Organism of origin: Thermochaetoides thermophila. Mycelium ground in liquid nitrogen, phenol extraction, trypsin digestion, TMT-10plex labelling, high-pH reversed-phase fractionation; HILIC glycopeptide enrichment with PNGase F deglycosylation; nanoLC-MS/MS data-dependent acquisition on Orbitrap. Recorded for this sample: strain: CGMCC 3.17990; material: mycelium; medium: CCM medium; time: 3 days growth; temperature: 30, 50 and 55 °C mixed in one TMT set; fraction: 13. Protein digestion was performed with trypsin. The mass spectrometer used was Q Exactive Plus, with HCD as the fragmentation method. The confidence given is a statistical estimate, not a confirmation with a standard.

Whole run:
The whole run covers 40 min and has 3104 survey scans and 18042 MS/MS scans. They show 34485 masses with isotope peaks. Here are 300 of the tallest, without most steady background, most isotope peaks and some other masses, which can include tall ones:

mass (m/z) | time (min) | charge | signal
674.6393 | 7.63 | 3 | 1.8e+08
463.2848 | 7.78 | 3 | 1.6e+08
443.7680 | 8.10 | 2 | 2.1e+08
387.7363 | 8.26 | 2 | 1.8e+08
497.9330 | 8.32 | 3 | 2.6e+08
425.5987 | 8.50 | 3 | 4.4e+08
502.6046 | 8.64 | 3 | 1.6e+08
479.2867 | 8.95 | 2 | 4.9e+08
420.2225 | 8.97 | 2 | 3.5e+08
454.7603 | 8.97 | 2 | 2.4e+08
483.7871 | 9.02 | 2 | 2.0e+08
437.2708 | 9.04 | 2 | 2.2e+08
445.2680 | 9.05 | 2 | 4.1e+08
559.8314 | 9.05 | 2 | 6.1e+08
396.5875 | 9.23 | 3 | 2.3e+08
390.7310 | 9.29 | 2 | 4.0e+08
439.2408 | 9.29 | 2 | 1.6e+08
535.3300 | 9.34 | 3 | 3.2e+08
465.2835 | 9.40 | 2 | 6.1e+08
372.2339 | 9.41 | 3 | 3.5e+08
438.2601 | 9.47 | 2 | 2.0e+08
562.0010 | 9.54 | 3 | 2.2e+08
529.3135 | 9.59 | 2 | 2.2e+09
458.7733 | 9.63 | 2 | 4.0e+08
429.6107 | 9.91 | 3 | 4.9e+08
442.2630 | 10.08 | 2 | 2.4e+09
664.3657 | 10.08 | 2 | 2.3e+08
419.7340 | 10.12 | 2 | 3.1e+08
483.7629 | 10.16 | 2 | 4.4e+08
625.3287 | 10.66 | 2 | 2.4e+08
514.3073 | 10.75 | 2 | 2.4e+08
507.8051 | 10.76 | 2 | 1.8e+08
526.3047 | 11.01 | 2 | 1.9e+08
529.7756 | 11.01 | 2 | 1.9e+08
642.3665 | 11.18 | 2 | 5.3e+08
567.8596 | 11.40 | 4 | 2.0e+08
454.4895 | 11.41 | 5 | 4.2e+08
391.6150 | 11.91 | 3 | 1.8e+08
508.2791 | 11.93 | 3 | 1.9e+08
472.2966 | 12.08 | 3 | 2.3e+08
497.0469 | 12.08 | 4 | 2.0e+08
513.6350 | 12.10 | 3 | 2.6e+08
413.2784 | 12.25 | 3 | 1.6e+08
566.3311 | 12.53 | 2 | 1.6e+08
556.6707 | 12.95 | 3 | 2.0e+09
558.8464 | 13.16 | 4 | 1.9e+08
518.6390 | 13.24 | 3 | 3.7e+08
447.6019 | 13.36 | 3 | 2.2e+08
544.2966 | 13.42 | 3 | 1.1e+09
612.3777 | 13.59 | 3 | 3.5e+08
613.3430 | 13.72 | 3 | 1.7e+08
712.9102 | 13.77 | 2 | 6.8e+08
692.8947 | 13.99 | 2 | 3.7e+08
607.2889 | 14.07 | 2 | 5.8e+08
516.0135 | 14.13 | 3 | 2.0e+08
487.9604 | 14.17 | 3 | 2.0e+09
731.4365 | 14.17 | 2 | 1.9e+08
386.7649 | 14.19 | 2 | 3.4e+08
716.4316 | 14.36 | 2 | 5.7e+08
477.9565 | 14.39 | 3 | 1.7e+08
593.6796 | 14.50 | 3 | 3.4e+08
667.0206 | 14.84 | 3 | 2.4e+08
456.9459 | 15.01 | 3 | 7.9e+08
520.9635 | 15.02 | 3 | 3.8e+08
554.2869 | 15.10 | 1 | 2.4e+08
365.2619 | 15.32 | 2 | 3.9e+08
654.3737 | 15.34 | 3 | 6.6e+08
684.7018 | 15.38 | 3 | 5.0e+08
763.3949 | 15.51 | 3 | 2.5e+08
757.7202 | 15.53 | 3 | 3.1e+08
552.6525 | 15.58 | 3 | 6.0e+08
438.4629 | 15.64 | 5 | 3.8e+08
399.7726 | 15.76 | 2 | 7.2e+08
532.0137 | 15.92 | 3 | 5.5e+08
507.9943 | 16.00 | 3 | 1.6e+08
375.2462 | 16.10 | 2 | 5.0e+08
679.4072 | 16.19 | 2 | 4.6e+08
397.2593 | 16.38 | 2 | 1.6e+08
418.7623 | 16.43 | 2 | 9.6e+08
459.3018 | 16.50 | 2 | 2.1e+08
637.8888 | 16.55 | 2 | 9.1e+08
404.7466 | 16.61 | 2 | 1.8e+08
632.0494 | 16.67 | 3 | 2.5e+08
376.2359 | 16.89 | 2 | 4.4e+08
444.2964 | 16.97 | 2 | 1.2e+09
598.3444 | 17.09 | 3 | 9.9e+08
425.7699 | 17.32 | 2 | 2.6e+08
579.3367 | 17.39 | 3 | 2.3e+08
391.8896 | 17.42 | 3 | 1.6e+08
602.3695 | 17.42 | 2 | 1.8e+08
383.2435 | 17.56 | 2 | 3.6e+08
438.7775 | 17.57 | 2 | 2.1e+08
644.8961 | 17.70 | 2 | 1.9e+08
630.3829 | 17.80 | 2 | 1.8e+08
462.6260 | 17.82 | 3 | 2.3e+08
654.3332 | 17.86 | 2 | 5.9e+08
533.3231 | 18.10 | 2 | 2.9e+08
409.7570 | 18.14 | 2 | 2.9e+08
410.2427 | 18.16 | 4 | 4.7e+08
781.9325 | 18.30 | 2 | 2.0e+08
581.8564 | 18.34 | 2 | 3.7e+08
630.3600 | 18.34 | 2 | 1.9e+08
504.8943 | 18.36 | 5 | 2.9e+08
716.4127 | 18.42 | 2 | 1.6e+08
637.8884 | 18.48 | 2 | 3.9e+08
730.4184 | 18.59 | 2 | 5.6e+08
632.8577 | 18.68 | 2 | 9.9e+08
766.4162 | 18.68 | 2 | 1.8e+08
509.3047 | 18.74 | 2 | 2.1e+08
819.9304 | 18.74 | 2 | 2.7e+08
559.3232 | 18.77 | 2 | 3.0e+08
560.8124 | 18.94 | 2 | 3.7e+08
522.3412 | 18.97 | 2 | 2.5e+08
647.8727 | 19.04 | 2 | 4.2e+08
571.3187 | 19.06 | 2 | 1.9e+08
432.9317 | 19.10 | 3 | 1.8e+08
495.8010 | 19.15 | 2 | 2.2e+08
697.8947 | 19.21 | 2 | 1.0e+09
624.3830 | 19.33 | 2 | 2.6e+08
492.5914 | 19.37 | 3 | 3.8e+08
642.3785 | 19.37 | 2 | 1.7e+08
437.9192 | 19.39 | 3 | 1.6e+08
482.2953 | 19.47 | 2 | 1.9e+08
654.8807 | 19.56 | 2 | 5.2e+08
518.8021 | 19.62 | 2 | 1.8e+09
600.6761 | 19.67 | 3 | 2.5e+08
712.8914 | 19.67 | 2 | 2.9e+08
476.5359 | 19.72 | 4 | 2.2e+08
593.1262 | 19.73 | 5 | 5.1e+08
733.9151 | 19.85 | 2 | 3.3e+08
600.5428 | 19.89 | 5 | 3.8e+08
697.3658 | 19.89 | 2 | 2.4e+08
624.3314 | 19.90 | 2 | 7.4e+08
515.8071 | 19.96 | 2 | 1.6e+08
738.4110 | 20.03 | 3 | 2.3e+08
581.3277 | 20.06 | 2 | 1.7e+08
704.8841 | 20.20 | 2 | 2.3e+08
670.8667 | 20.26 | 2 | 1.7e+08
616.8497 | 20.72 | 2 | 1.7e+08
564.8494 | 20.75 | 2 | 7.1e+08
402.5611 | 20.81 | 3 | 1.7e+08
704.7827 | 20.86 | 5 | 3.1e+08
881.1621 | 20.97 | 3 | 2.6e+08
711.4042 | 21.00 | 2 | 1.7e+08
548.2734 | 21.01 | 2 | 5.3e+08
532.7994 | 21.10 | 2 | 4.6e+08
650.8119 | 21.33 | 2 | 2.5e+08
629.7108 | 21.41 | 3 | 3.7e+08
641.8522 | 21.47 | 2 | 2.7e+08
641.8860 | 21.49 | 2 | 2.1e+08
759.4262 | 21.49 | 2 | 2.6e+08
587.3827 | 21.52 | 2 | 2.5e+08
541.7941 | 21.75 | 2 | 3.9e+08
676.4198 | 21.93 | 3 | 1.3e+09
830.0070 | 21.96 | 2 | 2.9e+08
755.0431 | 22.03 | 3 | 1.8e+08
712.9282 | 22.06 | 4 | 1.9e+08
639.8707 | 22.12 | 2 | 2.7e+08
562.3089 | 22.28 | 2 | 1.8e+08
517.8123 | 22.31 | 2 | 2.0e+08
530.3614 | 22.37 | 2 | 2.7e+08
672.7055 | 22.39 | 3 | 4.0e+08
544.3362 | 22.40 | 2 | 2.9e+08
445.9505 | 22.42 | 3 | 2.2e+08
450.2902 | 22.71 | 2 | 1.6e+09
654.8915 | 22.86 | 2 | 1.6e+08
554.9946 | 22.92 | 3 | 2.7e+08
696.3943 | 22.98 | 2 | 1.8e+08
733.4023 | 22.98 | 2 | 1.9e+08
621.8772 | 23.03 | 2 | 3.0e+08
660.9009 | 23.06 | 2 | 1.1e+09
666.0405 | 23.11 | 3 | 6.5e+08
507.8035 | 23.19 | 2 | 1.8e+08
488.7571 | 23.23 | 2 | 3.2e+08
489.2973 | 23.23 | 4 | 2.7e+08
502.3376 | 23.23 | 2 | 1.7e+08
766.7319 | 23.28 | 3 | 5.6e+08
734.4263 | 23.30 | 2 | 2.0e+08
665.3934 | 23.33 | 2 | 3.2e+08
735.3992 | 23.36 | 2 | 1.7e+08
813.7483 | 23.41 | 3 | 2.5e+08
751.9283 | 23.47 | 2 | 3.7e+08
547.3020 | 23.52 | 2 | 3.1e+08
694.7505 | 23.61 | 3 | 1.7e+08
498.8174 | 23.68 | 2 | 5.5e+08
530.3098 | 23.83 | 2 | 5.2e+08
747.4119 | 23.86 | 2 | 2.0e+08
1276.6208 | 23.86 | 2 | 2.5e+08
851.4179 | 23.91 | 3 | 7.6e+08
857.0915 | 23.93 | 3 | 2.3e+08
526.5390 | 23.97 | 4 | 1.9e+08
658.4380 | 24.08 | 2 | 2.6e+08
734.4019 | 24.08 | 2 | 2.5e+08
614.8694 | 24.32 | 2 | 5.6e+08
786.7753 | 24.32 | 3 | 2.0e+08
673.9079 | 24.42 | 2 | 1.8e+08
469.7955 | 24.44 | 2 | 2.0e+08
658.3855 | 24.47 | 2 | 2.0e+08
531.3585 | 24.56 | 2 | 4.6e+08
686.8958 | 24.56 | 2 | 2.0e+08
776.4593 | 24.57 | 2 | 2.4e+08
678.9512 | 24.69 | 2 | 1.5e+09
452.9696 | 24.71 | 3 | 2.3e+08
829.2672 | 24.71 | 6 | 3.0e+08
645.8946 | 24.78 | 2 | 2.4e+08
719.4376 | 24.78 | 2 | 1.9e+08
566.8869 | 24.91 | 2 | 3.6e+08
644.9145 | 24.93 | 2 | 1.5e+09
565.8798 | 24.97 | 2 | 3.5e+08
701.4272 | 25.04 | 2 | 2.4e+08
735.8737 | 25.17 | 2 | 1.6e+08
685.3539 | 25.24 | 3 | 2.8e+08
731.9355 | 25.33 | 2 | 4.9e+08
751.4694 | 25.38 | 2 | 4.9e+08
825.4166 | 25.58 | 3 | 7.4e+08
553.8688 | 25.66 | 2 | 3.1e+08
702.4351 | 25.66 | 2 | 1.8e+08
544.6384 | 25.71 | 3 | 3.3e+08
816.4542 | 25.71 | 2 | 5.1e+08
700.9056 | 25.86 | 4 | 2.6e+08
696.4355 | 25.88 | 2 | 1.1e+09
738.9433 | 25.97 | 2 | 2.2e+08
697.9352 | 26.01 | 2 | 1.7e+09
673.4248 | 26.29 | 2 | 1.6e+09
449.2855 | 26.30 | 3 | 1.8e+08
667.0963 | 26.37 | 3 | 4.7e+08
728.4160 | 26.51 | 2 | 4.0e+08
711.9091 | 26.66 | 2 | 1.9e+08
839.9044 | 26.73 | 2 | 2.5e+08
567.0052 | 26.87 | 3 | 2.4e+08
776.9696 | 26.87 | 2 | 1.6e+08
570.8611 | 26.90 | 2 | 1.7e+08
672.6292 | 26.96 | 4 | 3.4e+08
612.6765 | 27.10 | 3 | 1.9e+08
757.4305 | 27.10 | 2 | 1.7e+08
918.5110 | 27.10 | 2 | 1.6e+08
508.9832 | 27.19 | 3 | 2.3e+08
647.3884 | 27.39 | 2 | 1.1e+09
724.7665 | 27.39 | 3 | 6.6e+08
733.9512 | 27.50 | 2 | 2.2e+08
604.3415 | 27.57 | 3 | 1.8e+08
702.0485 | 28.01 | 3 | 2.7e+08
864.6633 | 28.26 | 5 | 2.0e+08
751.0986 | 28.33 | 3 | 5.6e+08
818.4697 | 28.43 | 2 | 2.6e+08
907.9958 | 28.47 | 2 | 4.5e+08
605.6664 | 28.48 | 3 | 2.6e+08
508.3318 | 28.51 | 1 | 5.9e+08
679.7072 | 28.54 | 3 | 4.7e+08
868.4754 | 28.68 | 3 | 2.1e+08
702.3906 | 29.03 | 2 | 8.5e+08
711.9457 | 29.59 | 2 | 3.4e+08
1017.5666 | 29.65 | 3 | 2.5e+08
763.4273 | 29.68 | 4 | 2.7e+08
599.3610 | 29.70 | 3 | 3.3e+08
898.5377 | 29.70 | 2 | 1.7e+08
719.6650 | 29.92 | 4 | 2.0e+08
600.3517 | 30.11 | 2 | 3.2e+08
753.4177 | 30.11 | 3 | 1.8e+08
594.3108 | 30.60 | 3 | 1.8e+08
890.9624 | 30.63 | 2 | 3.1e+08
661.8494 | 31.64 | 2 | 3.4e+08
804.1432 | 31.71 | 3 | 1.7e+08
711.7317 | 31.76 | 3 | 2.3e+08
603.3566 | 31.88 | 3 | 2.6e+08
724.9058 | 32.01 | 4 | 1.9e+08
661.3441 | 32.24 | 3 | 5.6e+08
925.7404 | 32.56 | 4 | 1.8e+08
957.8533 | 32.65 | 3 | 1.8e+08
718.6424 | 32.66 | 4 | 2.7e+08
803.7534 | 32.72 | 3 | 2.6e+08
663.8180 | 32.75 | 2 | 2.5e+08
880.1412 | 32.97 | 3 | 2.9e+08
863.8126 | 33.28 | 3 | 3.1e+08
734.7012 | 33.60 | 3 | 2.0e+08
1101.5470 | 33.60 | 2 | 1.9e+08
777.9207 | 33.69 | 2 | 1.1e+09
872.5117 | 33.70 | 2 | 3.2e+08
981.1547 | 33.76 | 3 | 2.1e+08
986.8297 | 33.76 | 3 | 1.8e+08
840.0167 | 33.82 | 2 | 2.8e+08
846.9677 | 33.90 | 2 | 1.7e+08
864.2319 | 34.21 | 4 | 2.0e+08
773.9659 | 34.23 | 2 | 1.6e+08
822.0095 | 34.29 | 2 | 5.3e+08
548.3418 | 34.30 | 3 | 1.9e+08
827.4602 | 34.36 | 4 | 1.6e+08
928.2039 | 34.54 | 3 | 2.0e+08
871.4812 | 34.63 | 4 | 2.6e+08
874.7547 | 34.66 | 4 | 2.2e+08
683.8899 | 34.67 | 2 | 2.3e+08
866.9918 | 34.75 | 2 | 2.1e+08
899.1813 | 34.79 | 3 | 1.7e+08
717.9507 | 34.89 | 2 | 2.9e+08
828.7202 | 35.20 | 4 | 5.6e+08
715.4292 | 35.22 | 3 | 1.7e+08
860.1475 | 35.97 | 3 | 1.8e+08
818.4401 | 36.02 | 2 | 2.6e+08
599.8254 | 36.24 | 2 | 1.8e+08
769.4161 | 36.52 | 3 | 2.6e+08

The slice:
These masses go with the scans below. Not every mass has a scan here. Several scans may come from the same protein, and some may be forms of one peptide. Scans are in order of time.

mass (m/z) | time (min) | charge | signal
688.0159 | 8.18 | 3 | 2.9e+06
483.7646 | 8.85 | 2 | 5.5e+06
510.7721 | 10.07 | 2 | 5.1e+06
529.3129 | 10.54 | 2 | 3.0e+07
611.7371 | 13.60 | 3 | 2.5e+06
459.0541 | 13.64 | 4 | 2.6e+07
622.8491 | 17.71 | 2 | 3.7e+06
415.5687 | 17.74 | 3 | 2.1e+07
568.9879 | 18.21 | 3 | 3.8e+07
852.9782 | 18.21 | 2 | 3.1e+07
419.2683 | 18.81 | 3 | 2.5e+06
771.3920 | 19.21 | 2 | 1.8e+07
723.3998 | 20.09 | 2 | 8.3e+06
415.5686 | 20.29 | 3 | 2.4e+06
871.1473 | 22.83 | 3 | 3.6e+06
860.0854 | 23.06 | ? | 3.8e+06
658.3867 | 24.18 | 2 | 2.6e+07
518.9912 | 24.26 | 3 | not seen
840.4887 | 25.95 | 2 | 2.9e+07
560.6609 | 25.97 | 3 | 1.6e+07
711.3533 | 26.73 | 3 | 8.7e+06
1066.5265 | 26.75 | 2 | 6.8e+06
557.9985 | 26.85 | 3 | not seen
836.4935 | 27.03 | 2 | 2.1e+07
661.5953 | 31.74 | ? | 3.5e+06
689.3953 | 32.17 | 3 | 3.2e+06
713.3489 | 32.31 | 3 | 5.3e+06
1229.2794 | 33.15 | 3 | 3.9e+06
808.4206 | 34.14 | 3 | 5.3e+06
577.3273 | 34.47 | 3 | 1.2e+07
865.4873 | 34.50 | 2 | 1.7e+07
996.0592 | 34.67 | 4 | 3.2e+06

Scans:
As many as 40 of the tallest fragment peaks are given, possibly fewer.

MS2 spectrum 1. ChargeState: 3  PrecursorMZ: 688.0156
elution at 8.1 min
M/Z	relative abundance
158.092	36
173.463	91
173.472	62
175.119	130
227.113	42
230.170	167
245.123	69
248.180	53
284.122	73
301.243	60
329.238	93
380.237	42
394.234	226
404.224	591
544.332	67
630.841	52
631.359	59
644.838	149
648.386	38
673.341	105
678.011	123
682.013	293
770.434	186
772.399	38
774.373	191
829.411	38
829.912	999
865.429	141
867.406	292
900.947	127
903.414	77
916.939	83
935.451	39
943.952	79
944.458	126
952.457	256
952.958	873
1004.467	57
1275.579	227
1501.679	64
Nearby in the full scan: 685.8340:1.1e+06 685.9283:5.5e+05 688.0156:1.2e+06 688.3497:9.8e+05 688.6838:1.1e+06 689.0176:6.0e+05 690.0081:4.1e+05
Match: (tmt)-VSGASRPSSTESPADAASR
Match confidence: 0.99
Competing matches: none in contention
Protein: Putative phosphoinositide binding protein (CTHT_0036770, G0S7L6, Chaetomium thermophilum)
Matched peaks: 829.912: b15++ | 404.224: y4 | 682.013: prec-H2O+++ | 867.406: y18++ | 1275.579: y13 | 394.234: b6++ | 774.373: y8 | 770.434: b6-NH3 | 230.170: tag ion | 644.838: b11++ | 865.429: b16++ | 175.119: y1 | 900.947: b17++ | 944.458: b18++ | 329.238: b1 | 903.414: y9 | 284.122: internal PAD | 245.123: y2-NH3 | 544.332: b4 | 1501.679: y15-NH3 | 301.243: a1 | 631.359: b5 | 1004.467: y10 | 935.451: b18-H2O++ | 772.399: b14++ | 158.092: y1-NH3

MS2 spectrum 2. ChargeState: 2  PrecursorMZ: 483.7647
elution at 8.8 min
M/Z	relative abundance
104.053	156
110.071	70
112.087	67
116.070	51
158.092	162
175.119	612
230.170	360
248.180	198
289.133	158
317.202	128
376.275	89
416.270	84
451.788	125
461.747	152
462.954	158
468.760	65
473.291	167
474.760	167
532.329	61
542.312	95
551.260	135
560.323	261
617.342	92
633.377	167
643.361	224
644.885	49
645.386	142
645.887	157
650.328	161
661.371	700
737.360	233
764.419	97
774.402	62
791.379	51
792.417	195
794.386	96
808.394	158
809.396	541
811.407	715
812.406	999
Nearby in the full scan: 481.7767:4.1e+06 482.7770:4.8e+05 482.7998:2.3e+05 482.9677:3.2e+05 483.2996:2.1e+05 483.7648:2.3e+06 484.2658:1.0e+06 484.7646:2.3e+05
Match: (tmt)-SVGSTMR
Match confidence: 0.99
Competing matches: none in contention
Protein: Cleavage and polyadenylation specificity factor subunit 2 (CTHT_0017020, G0S2F2, Chaetomium thermophilum)
Matched peaks: 661.371: b5 | 175.119: y1 | 230.170: tag ion | 560.323: b4 | 643.361: b5-H2O | 792.417: b6 | 473.291: b3 | 633.377: a5 | 474.760: prec-H2O++ | 158.092: y1-NH3 | 650.328: y6 | 289.133: y2-NH3 | 104.053: Imm-M | 551.260: y5 | 317.202: b1 | 764.419: a6 | 542.312: b4-H2O | 416.270: b2 | 112.087: Imm-R-NH3 | 774.402: b6-H2O | 532.329: a4

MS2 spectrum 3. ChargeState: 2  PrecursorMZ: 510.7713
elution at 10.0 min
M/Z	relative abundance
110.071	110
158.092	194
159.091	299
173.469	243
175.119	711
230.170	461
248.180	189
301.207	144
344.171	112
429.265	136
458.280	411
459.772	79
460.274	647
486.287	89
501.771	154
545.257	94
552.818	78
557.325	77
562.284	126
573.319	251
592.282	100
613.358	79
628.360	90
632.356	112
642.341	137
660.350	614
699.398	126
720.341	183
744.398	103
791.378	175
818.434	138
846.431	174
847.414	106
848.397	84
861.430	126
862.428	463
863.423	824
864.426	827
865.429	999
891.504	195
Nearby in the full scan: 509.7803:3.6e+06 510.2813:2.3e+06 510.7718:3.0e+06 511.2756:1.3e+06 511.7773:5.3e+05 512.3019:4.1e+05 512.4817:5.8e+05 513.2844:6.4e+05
Match: (tmt)-AQGSSWR
Match confidence: 0.95
Competing matches: none in contention
Protein: Endo-1,5-alpha-L-arabinanase A (CTHT_0020850, G0S3F7, Chaetomium thermophilum)
Matched peaks: 175.119: y1 | 660.350: b5 | 230.170: tag ion | 159.091: Imm-W | 573.319: b4 | 158.092: y1-NH3 | 720.341: y6 | 846.431: b6 | 501.771: prec-H2O++ | 301.207: b1 | 818.434: a6 | 642.341: b5-H2O | 429.265: b2 | 344.171: y2-NH3 | 632.356: a5 | 592.282: y5 | 486.287: b3

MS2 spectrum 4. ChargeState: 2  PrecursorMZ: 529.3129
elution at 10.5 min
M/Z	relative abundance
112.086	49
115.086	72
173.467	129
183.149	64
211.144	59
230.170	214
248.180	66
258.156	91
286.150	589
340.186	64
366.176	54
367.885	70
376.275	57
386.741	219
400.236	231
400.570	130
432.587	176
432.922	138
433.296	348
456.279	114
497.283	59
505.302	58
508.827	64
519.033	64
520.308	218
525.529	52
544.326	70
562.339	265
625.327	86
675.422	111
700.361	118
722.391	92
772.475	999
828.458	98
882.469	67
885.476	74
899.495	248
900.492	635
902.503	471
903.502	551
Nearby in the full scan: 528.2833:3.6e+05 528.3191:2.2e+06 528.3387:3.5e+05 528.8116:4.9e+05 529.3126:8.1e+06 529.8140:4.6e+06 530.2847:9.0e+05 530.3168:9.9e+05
Match: (ac)-SRPLEGK(tmt)
Match confidence: 0.99
Competing matches: none in contention
Protein: Ketoreductase domain-containing protein (CTHT_0063500, G0SEE9, Chaetomium thermophilum)
Matched peaks: 772.475: y5 | 286.150: b2 | 433.296: y2 | 562.339: y3 | 386.741: y5++ | 520.308: prec-H2O++ | 230.170: tag ion | 456.279: y6-NH3++ | 675.422: y4 | 258.156: a2 | 625.327: b5 | 544.326: y3-H2O | 340.186: internal PLE | 183.149: internal PL-CO | 211.144: internal PL | 376.275: y1 | 366.176: b3-NH3 | 112.086: Imm-R-NH3

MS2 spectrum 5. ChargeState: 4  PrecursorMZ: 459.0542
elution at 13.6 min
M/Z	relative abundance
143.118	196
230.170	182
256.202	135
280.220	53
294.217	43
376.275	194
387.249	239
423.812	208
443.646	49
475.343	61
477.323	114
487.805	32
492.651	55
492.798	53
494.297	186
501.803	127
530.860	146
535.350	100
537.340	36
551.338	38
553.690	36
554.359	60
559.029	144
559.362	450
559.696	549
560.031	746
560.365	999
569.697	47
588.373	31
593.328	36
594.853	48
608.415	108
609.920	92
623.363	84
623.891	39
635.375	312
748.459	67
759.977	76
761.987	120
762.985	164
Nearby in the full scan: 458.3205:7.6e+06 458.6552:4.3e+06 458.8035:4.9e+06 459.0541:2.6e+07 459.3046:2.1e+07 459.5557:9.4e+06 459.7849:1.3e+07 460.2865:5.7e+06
Match: (tmt)-K(tmt)ADVDLK(tmt)K(tmt)
Match confidence: 0.99
Competing matches: none in contention
Protein: Putative ribosomal protein (CTHT_0026460, G0S6J7, Chaetomium thermophilum)
Matched peaks: 387.249: b3++ | 423.812: y3++ | 376.275: y1 | 494.297: b5++ | 230.170: tag ion | 530.860: y5++ | 294.217: b1++ | 623.891: y7++ | 588.373: y6++

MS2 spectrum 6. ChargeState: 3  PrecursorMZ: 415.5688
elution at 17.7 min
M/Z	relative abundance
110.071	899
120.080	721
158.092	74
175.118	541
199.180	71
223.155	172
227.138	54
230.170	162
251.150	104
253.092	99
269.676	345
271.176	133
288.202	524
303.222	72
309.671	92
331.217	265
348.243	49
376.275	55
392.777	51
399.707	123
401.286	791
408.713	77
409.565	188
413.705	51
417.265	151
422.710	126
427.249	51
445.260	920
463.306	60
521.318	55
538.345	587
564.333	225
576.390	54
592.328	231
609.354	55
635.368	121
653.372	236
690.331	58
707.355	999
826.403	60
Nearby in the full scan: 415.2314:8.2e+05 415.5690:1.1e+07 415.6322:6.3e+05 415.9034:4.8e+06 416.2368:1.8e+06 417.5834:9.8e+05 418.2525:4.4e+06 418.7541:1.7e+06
Match: (tmt)-TNFN(deam)HILR
Match confidence: 0.99
Competing matches: none in contention
Protein: Putative ribosomal protein (CTHT_0026460, G0S6J7, Chaetomium thermophilum)
Matched peaks: 707.355: b4 | 445.260: b2 | 110.071: Imm-H | 401.286: y3 | 120.080: Imm-F | 538.345: y4 | 175.118: y1 | 288.202: y2 | 269.676: y4++ | 331.217: b1 | 653.372: y5 | 592.328: b3 | 564.333: a3 | 409.565: prec-H2O+++ | 223.155: internal HI-CO | 230.170: tag ion | 417.265: a2 | 271.176: y2-NH3 | 422.710: b5++ | 251.150: internal HI | 253.092: internal N(deam)H | 158.092: y1-NH3 | 303.222: a1 | 826.403: b5-H2O | 690.331: b4-NH3 | 521.318: y4-NH3 | 427.249: b2-H2O | 413.705: b5-H2O++

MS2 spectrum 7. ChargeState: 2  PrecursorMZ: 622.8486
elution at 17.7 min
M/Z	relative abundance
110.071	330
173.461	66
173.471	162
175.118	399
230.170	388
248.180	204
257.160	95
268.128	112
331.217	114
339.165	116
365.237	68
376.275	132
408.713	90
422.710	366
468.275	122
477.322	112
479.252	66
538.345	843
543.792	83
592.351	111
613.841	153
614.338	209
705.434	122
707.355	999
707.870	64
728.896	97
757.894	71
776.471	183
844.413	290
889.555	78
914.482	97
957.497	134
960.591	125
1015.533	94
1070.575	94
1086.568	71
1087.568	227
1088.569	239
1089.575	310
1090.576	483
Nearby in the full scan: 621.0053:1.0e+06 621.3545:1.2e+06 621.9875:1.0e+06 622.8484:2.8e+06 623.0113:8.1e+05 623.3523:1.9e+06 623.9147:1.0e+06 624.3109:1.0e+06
Same neutral mass as scan 6, in a different charge state and at about the same time. Shared peaks include that scan's b1, b4, b5++, y1 and y4.
Match: (tmt)-TNFN(deam)HILR
Match confidence: 0.95
Competing matches: none in contention
Protein: Putative ribosomal protein (CTHT_0026460, G0S6J7, Chaetomium thermophilum)
Matched peaks: 707.355: b4 | 538.345: y4 | 175.118: y1 | 230.170: tag ion | 422.710: b5++ | 110.071: Imm-H | 844.413: b5 | 614.338: prec-NH3++ | 613.841: prec-H2O++ | 957.497: b6 | 331.217: b1 | 914.482: y7 | 1070.575: b7 | 479.252: b6++

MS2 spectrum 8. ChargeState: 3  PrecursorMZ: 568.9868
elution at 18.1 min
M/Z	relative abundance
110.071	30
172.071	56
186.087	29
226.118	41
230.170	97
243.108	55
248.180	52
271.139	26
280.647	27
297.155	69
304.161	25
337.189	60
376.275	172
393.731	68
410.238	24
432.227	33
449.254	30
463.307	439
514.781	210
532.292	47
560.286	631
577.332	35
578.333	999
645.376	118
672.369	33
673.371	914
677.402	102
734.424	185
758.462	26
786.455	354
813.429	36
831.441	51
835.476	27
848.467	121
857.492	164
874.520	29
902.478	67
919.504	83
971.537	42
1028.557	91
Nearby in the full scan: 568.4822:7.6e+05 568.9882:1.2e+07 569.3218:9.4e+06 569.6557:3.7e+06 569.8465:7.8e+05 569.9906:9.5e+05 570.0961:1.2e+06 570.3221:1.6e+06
Match: (tmt)-DSQILANGVDSK(tmt)
Match confidence: 0.99
Competing matches: none in contention
Protein: Putative ribosomal protein (CTHT_0026460, G0S6J7, Chaetomium thermophilum)
Matched peaks: 578.333: y3 | 673.371: b4 | 560.286: b3 | 463.307: y2 | 786.455: b5 | 734.424: y5 | 376.275: y1 | 857.492: b6 | 848.467: y6 | 645.376: a4 | 677.402: y4 | 230.170: tag ion | 1028.557: b8 | 919.504: y7 | 902.478: y7-NH3 | 172.071: internal NG | 243.108: internal ANG | 831.441: y6-NH3 | 532.292: a3 | 971.537: b7 | 672.369: y11-NH3++ | 432.227: b2 | 186.087: internal AN | 758.462: a5 | 271.139: internal NGV

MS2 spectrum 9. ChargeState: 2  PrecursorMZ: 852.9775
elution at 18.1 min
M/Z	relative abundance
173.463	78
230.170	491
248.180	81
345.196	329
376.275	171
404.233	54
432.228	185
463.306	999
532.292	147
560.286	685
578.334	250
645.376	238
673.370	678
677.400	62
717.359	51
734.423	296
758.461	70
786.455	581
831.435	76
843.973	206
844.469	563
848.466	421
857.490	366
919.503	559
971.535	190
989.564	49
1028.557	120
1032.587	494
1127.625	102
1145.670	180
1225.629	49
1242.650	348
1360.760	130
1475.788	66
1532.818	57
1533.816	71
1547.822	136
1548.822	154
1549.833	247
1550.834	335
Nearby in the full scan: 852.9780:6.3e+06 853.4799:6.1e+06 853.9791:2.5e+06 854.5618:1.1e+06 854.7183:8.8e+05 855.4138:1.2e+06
The same neutral mass as scan 8, in a different charge state and at about the same time. Shared peaks include that scan's b8, y1, y2, y3, y4, y5, y6 and y7.
Match: (tmt)-DSQILANGVDSK(tmt)
Match confidence: 0.99
Competing matches: none in contention
Protein: Putative ribosomal protein (CTHT_0026460, G0S6J7, Chaetomium thermophilum)
Matched peaks: 463.306: y2 | 560.286: b3 | 673.370: b4 | 786.455: b5 | 844.469: prec-NH3++ | 919.503: y7 | 1032.587: y8 | 230.170: tag ion | 848.466: y6 | 857.490: b6 | 1242.650: b10 | 345.196: b1 | 734.423: y5 | 578.334: y3 | 645.376: a4 | 843.973: prec-H2O++ | 971.535: b7 | 432.228: b2 | 1145.670: y9 | 376.275: y1 | 532.292: a3 | 1360.760: y11 | 1028.557: b8 | 1127.625: b9 | 831.435: y6-NH3 | 758.461: a5 | 677.400: y4 | 404.233: a2 | 1225.629: b10-NH3

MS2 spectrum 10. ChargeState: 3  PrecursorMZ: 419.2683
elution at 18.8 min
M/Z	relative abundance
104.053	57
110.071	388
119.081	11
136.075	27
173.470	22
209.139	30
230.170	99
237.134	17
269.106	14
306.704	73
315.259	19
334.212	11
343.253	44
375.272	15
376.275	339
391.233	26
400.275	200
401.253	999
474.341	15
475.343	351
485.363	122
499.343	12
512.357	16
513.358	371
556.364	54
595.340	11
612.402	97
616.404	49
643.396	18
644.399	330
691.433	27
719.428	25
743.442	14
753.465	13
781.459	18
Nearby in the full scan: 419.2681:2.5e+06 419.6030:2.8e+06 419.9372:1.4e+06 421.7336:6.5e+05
Match: (tmt)-LGIMHVK(tmt)
Match confidence: 0.99
Competing matches: none in contention
Protein: Vesicular-fusion protein SEC18 (CTHT_0006660, G0RYH0, Chaetomium thermophilum)
Matched peaks: 110.071: Imm-H | 513.358: b3 | 475.343: y2 | 376.275: y1 | 644.399: b4 | 400.275: b2 | 485.363: a3 | 230.170: tag ion | 612.402: y3 | 306.704: y3++ | 104.053: Imm-M | 616.404: a4 | 343.253: b1 | 209.139: internal HV-CO | 391.233: b5++ | 315.259: a1 | 781.459: b5 | 237.134: internal HV | 743.442: y4 | 269.106: internal MH | 753.465: a5

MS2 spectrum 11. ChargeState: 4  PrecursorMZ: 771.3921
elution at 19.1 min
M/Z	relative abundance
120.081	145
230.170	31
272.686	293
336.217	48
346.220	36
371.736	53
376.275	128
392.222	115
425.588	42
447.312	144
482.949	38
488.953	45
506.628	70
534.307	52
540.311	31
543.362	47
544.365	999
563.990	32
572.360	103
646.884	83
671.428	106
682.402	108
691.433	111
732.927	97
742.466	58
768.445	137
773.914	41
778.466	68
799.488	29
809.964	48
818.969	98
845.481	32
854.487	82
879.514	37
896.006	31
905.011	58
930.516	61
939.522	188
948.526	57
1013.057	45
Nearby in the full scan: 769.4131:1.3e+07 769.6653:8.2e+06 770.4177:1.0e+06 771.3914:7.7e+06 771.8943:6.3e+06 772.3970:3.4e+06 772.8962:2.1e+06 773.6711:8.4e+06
Match: not identified

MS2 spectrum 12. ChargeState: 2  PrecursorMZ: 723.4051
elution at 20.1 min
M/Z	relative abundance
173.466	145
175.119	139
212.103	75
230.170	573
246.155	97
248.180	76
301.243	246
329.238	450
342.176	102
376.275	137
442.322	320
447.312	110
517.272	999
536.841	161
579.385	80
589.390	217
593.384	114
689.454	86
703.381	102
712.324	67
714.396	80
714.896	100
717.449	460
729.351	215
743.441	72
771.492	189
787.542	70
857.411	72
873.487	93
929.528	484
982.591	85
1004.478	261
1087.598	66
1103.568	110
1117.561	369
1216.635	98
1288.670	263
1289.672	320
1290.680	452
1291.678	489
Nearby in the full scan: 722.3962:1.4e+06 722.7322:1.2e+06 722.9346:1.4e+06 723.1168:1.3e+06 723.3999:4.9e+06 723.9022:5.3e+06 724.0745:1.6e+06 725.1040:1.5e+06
Match: (tmt)-VIFQPDTGPSR
Match confidence: 0.90
Competing matches: none in contention
Protein: Putative chromatin structure-remodeling complex protein (CTHT_0044130, G0S909, Chaetomium thermophilum)
Matched peaks: 517.272: y5 | 230.170: tag ion | 929.528: b6 | 717.449: b4 | 329.238: b1 | 1117.561: y10 | 442.322: b2 | 1004.478: y9 | 301.243: a1 | 589.390: b3 | 729.351: y7 | 175.119: y1 | 342.176: y3-NH3 | 714.896: prec-H2O++ iso1 | 689.454: a4 | 714.396: prec-H2O++ | 857.411: y8 | 712.324: y7-NH3 | 1087.598: b8
Likely interfering peptide: (tmt)-ISSADVAVVEAR (2+), giving 246.155: y2 | 703.381: b5 | 743.441: y7 | 873.487: b7 | 1103.568: y11

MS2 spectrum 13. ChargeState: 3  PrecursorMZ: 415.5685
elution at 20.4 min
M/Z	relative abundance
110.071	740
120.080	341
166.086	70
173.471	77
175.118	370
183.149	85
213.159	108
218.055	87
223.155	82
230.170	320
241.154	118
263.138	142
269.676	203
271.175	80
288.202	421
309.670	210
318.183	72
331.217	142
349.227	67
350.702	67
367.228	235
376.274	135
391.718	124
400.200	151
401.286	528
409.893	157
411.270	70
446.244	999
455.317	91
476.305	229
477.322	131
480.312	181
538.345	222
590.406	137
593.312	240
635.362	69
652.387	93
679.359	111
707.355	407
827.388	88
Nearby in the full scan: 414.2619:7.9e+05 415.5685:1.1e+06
Same precursor as scan 6, but 3 min later. A modification may sit on another residue here, which would move the fragments between the two sites. Recurring here: scan 6's b1, b4, y1, y2, y3, y4 and y4++.
Match: (tmt)-TN(deam)FNHILR
Match confidence: 0.99
Competing matches: none in contention
Protein: Putative ribosomal protein (CTHT_0026460, G0S6J7, Chaetomium thermophilum)
Matched peaks: 446.244: b2 | 110.071: Imm-H | 401.286: y3 | 288.202: y2 | 707.355: b4 | 175.118: y1 | 120.080: Imm-F | 230.170: tag ion | 593.312: b3 | 538.345: y4 | 269.676: y4++ | 409.893: prec-NH3+++ | 331.217: b1 | 391.718: y6-NH3++ | 679.359: a4 | 652.387: y5 | 827.388: b5-NH3 | 271.175: y2-NH3 | 318.183: y5-NH3++ | 635.362: y5-NH3

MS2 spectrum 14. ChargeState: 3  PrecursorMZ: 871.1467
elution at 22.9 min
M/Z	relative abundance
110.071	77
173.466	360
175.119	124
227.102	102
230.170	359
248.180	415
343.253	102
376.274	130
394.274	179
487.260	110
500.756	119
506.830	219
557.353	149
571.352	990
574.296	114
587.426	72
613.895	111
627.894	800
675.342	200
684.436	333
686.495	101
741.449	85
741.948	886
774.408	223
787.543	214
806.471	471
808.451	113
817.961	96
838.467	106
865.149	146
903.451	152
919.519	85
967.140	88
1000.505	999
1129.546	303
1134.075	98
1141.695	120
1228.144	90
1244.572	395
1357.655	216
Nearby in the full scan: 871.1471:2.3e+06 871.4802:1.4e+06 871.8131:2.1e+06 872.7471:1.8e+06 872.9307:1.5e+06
Match: (tmt)-K(tmt)VTPQELLDEPEVTSPTNR
Match confidence: 0.99
Competing matches: none in contention
Protein: Carboxymuconolactone decarboxylase-like domain-containing protein (CTHT_0068010, G0SGY5, Chaetomium thermophilum)
Matched peaks: 1000.505: y9 | 571.352: b6++ | 741.948: b9++ | 627.894: b7++ | 806.471: b10++ | 1244.572: y11 | 230.170: tag ion | 684.436: b8++ | 1129.546: y10 | 774.408: y7 | 506.830: b5++ | 1357.655: y12 | 787.543: b3 | 675.342: y6 | 394.274: b3++ | 903.451: y8 | 865.149: prec-H2O+++ | 175.119: y1 | 1141.695: b6 | 500.756: y9++ | 574.296: y5 | 487.260: y4 | 227.102: internal EP | 686.495: b2 | 919.519: b12++ | 587.426: b1

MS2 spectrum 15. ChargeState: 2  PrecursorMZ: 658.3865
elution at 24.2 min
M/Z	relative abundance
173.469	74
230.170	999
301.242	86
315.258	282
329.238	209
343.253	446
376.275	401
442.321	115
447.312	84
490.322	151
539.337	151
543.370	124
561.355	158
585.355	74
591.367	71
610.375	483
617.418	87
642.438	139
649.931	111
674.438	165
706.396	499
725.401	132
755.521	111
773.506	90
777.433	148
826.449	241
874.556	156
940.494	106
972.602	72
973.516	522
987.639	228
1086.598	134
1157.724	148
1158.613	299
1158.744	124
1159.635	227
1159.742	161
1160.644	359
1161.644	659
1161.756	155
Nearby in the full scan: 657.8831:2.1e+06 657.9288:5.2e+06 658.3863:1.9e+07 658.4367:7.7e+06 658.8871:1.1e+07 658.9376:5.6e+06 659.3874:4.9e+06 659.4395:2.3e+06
Match: (tmt)-IFTDAYK(tmt)
Match confidence: 0.99
Competing matches: none in contention
Protein: Vesicular-fusion protein SEC18 (CTHT_0006660, G0RYH0, Chaetomium thermophilum)
Matched peaks: 230.170: tag ion | 973.516: y6 | 706.396: b4 | 610.375: y3 | 343.253: b1 | 376.275: y1 | 315.258: a1 | 826.449: y5 | 490.322: b2 | 539.337: y2 | 777.433: b5 | 725.401: y4 | 940.494: b6 | 591.367: b3
Likely interfering peptide: (tmt)-VLTVINAK(tmt) (2+), giving 442.321: b2 | 447.312: y2 | 543.370: b3 | 561.355: y3 | 642.438: b4 | 674.438: y4 | 755.521: b5 | 773.506: y5 | 874.556: y6 | 987.639: y7

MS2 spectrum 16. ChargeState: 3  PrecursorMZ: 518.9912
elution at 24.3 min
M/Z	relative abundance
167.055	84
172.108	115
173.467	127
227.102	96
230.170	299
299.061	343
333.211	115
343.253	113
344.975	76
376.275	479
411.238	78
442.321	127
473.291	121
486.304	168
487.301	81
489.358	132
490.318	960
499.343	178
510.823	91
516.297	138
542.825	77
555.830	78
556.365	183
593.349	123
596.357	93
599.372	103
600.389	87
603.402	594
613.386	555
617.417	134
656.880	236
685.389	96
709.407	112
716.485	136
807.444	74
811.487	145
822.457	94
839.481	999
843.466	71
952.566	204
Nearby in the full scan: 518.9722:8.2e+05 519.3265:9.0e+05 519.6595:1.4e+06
Match: (tmt)-IVNGPEILNK(tmt)
Match confidence: 0.99
Competing matches: none in contention
Protein: Vesicular-fusion protein SEC18 (CTHT_0006660, G0RYH0, Chaetomium thermophilum)
Matched peaks: 839.481: b6 | 490.318: y2 | 603.402: y3 | 613.386: b4 | 376.275: y1 | 230.170: tag ion | 952.566: b7 | 556.365: b3 | 811.487: a6 | 716.485: y4 | 442.321: b2 | 473.291: y2-NH3 | 343.253: b1 | 227.102: internal PE | 822.457: b6-NH3 | 596.357: b4-NH3

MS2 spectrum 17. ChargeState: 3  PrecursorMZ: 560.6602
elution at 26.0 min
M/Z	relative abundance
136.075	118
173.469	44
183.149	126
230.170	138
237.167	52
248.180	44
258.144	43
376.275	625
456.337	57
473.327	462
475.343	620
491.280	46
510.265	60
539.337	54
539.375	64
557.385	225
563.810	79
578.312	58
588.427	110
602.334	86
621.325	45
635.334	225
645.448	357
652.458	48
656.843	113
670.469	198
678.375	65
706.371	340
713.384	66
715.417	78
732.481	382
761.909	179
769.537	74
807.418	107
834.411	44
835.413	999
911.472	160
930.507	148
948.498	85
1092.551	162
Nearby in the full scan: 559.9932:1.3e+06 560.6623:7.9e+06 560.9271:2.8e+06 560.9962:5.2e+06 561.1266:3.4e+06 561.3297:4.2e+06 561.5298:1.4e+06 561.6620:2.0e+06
Match: (tmt)-NFSGAEISGLVK(tmt)
Match confidence: 0.99
Competing matches: none in contention
Protein: Vesicular-fusion protein SEC18 (CTHT_0006660, G0RYH0, Chaetomium thermophilum)
Matched peaks: 835.413: b6 | 376.275: y1 | 475.343: y2 | 732.481: y5 | 645.448: y4 | 706.371: b5 | 635.334: b4 | 1092.551: b9 | 230.170: tag ion | 588.427: y3 | 807.418: a6 | 948.498: b7 | 678.375: a5 | 578.312: b3 | 491.280: b2 | 258.144: internal ISG

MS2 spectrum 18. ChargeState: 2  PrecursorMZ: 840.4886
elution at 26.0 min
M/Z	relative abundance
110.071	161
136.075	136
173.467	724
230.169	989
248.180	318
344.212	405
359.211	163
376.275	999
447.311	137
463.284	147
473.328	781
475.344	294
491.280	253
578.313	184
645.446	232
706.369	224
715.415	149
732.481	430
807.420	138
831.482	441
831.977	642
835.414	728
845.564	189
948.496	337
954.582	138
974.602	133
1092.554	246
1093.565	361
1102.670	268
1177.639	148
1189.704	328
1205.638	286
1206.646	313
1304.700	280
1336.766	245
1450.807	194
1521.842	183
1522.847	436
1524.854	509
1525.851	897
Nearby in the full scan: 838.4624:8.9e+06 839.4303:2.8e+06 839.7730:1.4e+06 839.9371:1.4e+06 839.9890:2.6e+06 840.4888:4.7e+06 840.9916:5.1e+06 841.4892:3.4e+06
Same neutral mass as scan 17, at another charge and at about the same time. Recurring here: scan 17's b5, b6, b7, b9, y1, y2, y4 and y5.
Match: (tmt)-NFSGAEISGLVK(tmt)
Match confidence: 0.99
Competing matches: none in contention
Protein: Vesicular-fusion protein SEC18 (CTHT_0006660, G0RYH0, Chaetomium thermophilum)
Matched peaks: 376.275: y1 | 230.169: tag ion | 835.414: b6 | 831.977: prec-NH3++ | 831.482: prec-H2O++ | 732.481: y5 | 344.212: b1 | 948.496: b7 | 1189.704: y10 | 1206.646: b10 iso1 | 475.344: y2 | 1205.638: b10 | 1304.700: b11 | 1102.670: y9 | 491.280: b2 | 1092.554: b9 | 1336.766: y11 | 645.446: y4 | 706.369: b5 | 845.564: y6 | 578.313: b3 | 1177.639: a10 | 463.284: a2 | 807.420: a6 | 974.602: y7

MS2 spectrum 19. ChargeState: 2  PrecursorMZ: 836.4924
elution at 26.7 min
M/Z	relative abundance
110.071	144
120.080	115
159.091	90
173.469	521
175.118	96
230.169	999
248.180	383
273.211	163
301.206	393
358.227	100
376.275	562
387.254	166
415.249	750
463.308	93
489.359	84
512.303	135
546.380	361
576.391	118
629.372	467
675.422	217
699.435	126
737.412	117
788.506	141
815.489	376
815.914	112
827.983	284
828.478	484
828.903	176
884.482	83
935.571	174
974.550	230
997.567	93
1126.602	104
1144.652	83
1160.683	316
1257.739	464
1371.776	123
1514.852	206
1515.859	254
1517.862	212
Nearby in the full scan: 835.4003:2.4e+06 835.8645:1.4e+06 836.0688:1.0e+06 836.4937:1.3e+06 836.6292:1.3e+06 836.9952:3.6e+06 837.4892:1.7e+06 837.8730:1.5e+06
Match: (tmt)-ANPPQFLEGIK(tmt)
Match confidence: 0.99
Competing matches: none in contention
Protein: Ketoreductase domain-containing protein (CTHT_0063500, G0SEE9, Chaetomium thermophilum)
Matched peaks: 230.169: tag ion | 415.249: b2 | 376.275: y1 | 828.478: prec-NH3++ iso1 | 629.372: y9++ | 1257.739: y9 | 301.206: b1 | 546.380: y3 | 1160.683: y8 | 827.983: prec-NH3++ | 675.422: y4 | 935.571: y6 | 387.254: a2 | 273.211: a1 | 788.506: y5 | 512.303: b3 | 1371.776: y10 | 737.412: b5 | 120.080: Imm-F | 1126.602: b8 | 997.567: b7 | 489.359: y2 | 884.482: b6

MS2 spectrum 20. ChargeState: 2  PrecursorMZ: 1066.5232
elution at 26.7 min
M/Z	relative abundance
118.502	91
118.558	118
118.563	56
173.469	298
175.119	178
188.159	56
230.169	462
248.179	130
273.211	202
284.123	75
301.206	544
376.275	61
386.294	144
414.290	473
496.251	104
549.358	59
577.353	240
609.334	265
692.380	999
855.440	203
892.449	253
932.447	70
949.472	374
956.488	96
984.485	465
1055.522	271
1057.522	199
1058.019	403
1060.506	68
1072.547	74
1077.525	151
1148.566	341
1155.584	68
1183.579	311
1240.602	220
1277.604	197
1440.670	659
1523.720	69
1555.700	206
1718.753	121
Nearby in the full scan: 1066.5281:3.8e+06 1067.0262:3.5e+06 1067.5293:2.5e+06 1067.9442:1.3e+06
Match: (tmt)-ALYDYEAQGPGELSFSR
Match confidence: 0.99
Competing matches: none in contention
Protein: Putative phosphoinositide binding protein (CTHT_0036770, G0S7L6, Chaetomium thermophilum)
Matched peaks: 692.380: b4 | 1440.670: y13 | 301.206: b1 | 414.290: b2 | 984.485: b6 | 230.169: tag ion | 1058.019: prec-NH3++ | 949.472: y9 | 1148.566: y11 | 1183.579: b8 | 1055.522: b7 | 609.334: y5 | 892.449: y8 | 577.353: b3 | 1240.602: b9 | 1555.700: y14 | 855.440: b5 | 273.211: a1 | 1057.522: prec-H2O++ | 1277.604: y12 | 175.119: y1 | 1077.525: y10 | 386.294: a2 | 1718.753: y15 | 496.251: y4 | 956.488: a6 | 284.123: internal PGE | 932.447: y9-NH3 | 1523.720: b12 | 1155.584: a8 | 1060.506: y10-NH3 | 549.358: a3

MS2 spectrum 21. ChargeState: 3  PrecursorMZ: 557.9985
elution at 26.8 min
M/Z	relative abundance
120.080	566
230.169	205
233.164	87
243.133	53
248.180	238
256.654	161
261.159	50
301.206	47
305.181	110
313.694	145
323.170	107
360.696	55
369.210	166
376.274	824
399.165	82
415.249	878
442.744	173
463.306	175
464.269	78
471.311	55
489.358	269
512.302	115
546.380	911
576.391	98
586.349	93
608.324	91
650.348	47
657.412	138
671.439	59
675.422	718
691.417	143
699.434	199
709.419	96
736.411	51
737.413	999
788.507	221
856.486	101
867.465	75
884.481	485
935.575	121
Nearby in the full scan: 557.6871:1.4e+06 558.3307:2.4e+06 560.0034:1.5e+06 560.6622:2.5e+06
The same neutral mass as scan 19, at another charge and at about the same time. The peaks in common include scan 19's b5, b6, y1, y2, y3, y4, y5 and y6.
Match: (tmt)-ANPPQFLEGIK(tmt)
Match confidence: 0.99
Competing matches: none in contention
Protein: Ketoreductase domain-containing protein (CTHT_0063500, G0SEE9, Chaetomium thermophilum)
Matched peaks: 737.413: b5 | 546.380: y3 | 415.249: b2 | 376.274: y1 | 675.422: y4 | 120.080: Imm-F | 884.481: b6 | 489.358: y2 | 788.507: y5 | 230.169: tag ion | 657.412: y4-H2O | 935.575: y6 | 512.302: b3 | 323.170: internal PPQ | 856.486: a6 | 709.419: a5 | 233.164: internal FL-CO | 243.133: internal LE | 261.159: internal FL | 301.206: b1

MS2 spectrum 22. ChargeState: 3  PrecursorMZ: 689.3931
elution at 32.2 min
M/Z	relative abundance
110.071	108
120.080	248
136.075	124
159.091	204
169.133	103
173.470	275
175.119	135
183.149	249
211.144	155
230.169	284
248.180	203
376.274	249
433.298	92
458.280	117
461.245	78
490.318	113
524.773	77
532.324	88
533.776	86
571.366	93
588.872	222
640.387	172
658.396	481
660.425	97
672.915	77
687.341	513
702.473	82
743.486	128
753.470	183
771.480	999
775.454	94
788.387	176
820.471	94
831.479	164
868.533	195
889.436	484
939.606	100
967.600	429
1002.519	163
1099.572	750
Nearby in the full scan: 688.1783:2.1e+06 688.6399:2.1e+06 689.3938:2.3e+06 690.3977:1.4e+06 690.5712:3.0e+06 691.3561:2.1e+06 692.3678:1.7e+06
Match: (tmt)-LDLSLPVPLTTPETANR
Match confidence: 0.99
Competing matches: none in contention
Protein: Cleavage and polyadenylation specificity factor subunit 2 (CTHT_0017020, G0S2F2, Chaetomium thermophilum)
Matched peaks: 771.480: b5 | 1099.572: y10 | 687.341: y6 | 889.436: y8 | 658.396: b4 | 967.600: b7 | 230.169: tag ion | 183.149: internal LP-CO | 868.533: b6 | 753.470: b5-H2O | 788.387: y7 | 640.387: b4-H2O | 1002.519: y9 | 211.144: internal LP | 175.119: y1 | 743.486: a5 | 458.280: b2 | 939.606: a7 | 571.366: b3 | 461.245: y4

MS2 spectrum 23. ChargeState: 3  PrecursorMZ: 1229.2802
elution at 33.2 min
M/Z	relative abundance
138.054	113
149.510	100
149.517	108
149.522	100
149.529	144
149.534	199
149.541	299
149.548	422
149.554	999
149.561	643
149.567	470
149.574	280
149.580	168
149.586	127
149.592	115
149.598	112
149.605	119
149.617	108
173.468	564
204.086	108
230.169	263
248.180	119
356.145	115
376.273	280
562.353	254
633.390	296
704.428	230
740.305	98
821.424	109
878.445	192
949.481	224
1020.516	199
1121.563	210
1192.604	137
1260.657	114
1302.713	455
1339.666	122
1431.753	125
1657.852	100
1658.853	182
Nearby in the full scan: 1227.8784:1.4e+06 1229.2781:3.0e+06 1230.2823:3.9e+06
Match: none found

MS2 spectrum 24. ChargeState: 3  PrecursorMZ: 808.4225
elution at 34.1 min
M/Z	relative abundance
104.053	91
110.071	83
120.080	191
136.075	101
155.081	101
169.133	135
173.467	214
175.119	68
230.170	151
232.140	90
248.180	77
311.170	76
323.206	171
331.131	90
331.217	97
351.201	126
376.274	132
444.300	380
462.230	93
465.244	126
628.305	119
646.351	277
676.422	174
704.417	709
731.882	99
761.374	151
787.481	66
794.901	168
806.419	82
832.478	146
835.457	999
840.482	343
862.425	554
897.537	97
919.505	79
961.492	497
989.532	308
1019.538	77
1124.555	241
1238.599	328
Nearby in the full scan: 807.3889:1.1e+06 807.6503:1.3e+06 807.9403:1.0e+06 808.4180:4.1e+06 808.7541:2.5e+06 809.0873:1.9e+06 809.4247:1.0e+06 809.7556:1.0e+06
Match: (tmt)-TLPYMPGPVNYVTDAITEGR
Match confidence: 0.99
Competing matches: none in contention
Protein: Putative phosphoinositide binding protein (CTHT_0036770, G0S7L6, Chaetomium thermophilum)
Matched peaks: 835.457: b5 | 704.417: b4 | 862.425: y8 | 961.492: y9 | 444.300: b2 | 1238.599: y11 | 989.532: b7 | 646.351: y6 | 1124.555: y10 | 676.422: a4 | 794.901: y15++ | 230.170: tag ion | 761.374: y7 | 351.201: internal PGPV | 465.244: internal PGPVN | 628.305: y17+++ | 136.075: Imm-Y | 155.081: internal PG | 331.217: b1 | 462.230: y4 | 104.053: Imm-M | 232.140: y2 | 311.170: internal PVN | 175.119: y1

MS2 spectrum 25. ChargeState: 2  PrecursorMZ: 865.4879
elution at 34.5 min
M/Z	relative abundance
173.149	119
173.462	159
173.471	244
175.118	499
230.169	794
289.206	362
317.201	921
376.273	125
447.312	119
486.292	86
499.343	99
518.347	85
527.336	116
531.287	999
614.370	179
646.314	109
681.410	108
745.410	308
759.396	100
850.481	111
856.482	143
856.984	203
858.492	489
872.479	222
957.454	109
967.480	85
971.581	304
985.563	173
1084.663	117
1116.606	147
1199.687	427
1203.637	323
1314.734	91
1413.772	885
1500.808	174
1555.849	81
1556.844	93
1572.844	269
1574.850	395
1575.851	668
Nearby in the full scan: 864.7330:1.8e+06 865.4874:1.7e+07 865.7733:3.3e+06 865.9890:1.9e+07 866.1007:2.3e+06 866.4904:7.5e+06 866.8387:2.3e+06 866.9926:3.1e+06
Match: (tmt)-SPLSMLIIDNIER
Match confidence: 0.99
Competing matches: none in contention
Protein: Vesicular-fusion protein SEC18 (CTHT_0006660, G0RYH0, Chaetomium thermophilum)
Matched peaks: 531.287: y4 | 317.201: b1 | 1413.772: y12 | 230.169: tag ion | 175.118: y1 | 858.492: b6 | 1199.687: b9 | 289.206: a1 | 1203.637: y10 | 745.410: b5 | 971.581: b7 | 872.479: y7 | 856.984: prec-H2O++ iso1 | 614.370: b4 | 985.563: y8 | 1116.606: y9 | 856.482: prec-H2O++ | 1084.663: b8 | 527.336: b3 | 646.314: y5 | 759.396: y6 | 499.343: a3 | 1556.844: b12 iso1 | 1555.849: b12

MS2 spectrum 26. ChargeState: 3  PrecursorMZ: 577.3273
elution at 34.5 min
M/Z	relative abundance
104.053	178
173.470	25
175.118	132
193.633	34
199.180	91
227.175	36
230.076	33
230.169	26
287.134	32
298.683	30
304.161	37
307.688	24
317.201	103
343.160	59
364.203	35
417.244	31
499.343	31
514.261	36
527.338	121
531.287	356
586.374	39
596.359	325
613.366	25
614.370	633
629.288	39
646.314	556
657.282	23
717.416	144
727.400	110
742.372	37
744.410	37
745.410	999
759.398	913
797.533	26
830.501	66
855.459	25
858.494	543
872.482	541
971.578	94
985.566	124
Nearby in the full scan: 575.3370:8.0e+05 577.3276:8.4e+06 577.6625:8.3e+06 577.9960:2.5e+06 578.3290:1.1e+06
Same neutral mass as scan 25, in a different charge state and at about the same time. Recurring here: that scan's b6, b7, y1, y4, y5, y6, y7 and y8.
Match: (tmt)-SPLSMLIIDNIER
Match confidence: 0.99
Competing matches: none in contention
Protein: Vesicular-fusion protein SEC18 (CTHT_0006660, G0RYH0, Chaetomium thermophilum)
Matched peaks: 745.410: b5 | 759.398: y6 | 614.370: b4 | 646.314: y5 | 858.494: b6 | 872.482: y7 | 531.287: y4 | 596.359: b4-H2O | 104.053: Imm-M | 717.416: a5 | 175.118: y1 | 985.566: y8 | 527.338: b3 | 727.400: b5-H2O | 317.201: b1 | 971.578: b7 | 199.180: internal LI-CO | 830.501: a6 | 343.160: internal IDN | 586.374: a4 | 629.288: y5-NH3 | 742.372: y6-NH3 | 304.161: y2 | 227.175: internal LI | 514.261: y4-NH3 | 230.076: internal DN | 287.134: y2-NH3 | 499.343: a3 | 417.244: y3 | 230.169: tag ion | 855.459: y7-NH3

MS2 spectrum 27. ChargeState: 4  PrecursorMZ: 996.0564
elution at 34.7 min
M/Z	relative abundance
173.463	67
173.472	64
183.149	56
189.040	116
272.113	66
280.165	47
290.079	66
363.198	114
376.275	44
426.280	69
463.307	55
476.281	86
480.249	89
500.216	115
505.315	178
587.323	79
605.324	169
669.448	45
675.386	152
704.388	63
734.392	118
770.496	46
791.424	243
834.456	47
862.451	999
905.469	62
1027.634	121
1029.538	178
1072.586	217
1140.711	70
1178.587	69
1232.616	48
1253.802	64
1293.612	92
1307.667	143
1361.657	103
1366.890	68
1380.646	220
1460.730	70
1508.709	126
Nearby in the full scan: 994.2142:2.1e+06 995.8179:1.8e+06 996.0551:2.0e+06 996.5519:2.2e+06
Match: (tmt)-GLGIVTVTGLLLPPGVEPLSQPAQQQQPQEPDSK(tmt) picked at isotope +1
Match confidence: 0.90
Competing matches: none in contention
Protein: Cleavage and polyadenylation specificity factor subunit 2 (CTHT_0017020, G0S2F2, Chaetomium thermophilum)
Matched peaks: 1029.538: y7 | 675.386: y4 | 1307.667: y22++ | 1027.634: b9 | 1140.711: b10 | 1366.890: b12 | 1253.802: b11 | 463.307: y2 | 770.496: b6 | 669.448: b5 | 376.275: y1

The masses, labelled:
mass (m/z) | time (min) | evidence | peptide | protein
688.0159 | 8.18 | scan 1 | (tmt)-VSGASRPSSTESPADAASR | Putative phosphoinositide binding protein (G0S7L6)
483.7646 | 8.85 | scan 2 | (tmt)-SVGSTMR | Cleavage and polyadenylation specificity factor subunit 2 (G0S2F2)
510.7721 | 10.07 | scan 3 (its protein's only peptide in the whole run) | (tmt)-AQGSSWR | Endo-1,5-alpha-L-arabinanase A (G0S3F7) (rests on one peptide)
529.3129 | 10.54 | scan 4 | (ac)-SRPLEGK(tmt) | Ketoreductase domain-containing protein (G0SEE9)
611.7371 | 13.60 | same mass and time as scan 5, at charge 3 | (tmt)-K(tmt)ADVDLK(tmt)K(tmt) | Putative ribosomal protein (G0S6J7)
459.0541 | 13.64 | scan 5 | (tmt)-K(tmt)ADVDLK(tmt)K(tmt) | Putative ribosomal protein (G0S6J7)
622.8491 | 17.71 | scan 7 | (tmt)-TNFN(deam)HILR | Putative ribosomal protein (G0S6J7)
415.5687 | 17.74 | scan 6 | (tmt)-TNFN(deam)HILR | Putative ribosomal protein (G0S6J7)
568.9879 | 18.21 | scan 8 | (tmt)-DSQILANGVDSK(tmt) | Putative ribosomal protein (G0S6J7)
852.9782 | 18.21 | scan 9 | (tmt)-DSQILANGVDSK(tmt) | Putative ribosomal protein (G0S6J7)
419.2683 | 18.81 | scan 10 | (tmt)-LGIMHVK(tmt) | Vesicular-fusion protein SEC18 (G0RYH0)
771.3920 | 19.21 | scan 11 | no label | -
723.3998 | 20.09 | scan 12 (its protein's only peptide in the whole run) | (tmt)-VIFQPDTGPSR | Putative chromatin structure-remodeling complex protein (G0S909) (rests on one peptide)
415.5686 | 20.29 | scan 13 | (tmt)-TN(deam)FNHILR | Putative ribosomal protein (G0S6J7)
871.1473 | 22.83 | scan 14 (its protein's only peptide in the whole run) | (tmt)-K(tmt)VTPQELLDEPEVTSPTNR | Carboxymuconolactone decarboxylase-like domain-containing protein (G0SGY5) (rests on one peptide)
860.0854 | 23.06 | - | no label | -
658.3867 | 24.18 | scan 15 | (tmt)-IFTDAYK(tmt) | Vesicular-fusion protein SEC18 (G0RYH0)
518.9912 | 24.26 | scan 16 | (tmt)-IVNGPEILNK(tmt) | Vesicular-fusion protein SEC18 (G0RYH0)
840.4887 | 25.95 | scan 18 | (tmt)-NFSGAEISGLVK(tmt) | Vesicular-fusion protein SEC18 (G0RYH0)
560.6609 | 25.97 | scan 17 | (tmt)-NFSGAEISGLVK(tmt) | Vesicular-fusion protein SEC18 (G0RYH0)
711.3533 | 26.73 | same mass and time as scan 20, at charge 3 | (tmt)-ALYDYEAQGPGELSFSR | Putative phosphoinositide binding protein (G0S7L6)
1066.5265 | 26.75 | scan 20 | (tmt)-ALYDYEAQGPGELSFSR | Putative phosphoinositide binding protein (G0S7L6)
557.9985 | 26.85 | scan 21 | (tmt)-ANPPQFLEGIK(tmt) | Ketoreductase domain-containing protein (G0SEE9)
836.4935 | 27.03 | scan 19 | (tmt)-ANPPQFLEGIK(tmt) | Ketoreductase domain-containing protein (G0SEE9)
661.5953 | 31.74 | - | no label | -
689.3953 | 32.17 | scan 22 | (tmt)-LDLSLPVPLTTPETANR | Cleavage and polyadenylation specificity factor subunit 2 (G0S2F2)
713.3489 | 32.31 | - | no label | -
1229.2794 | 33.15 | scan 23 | no label | -
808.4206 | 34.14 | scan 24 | (tmt)-TLPYMPGPVNYVTDAITEGR | Putative phosphoinositide binding protein (G0S7L6)
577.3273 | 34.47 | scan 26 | (tmt)-SPLSMLIIDNIER | Vesicular-fusion protein SEC18 (G0RYH0)
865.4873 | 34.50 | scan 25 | (tmt)-SPLSMLIIDNIER | Vesicular-fusion protein SEC18 (G0RYH0)
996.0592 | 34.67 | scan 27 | (tmt)-GLGIVTVTGLLLPPGVEPLSQPAQQQQPQEPDSK(tmt) picked at isotope +1 | Cleavage and polyadenylation specificity factor subunit 2 (G0S2F2)

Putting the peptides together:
- Scans 1, 20 and 24: 3 peptides of Putative phosphoinositide binding protein (CTHT_0036770, G0S7L6, Chaetomium thermophilum). These scans cover residues 39-55, 372-391 and 439-457 of its 587 residues.
- Scans 2, 22 and 27: 3 peptides of Cleavage and polyadenylation specificity factor subunit 2 (CTHT_0017020, G0S2F2, Chaetomium thermophilum). These scans cover residues 322-328, 838-871 and 875-891 of its 998 residues.
- Scans 4, 19 and 21: 2 peptides of Ketoreductase domain-containing protein (CTHT_0063500, G0SEE9, Chaetomium thermophilum). These scans cover residues 2-8 and 207-217 of its 509 residues.
- Scans 5, 6, 7, 8, 9 and 13: 3 peptides of Putative ribosomal protein (CTHT_0026460, G0S6J7, Chaetomium thermophilum). These scans cover residues 9-16, 49-56 and 97-108 of its 156 residues.
- Scans 10, 15, 16, 17, 18, 25 and 26: 5 peptides of Vesicular-fusion protein SEC18 (CTHT_0006660, G0RYH0, Chaetomium thermophilum). These scans cover residues 374-380, 410-419, 562-573 and 714-733 of its 900 residues.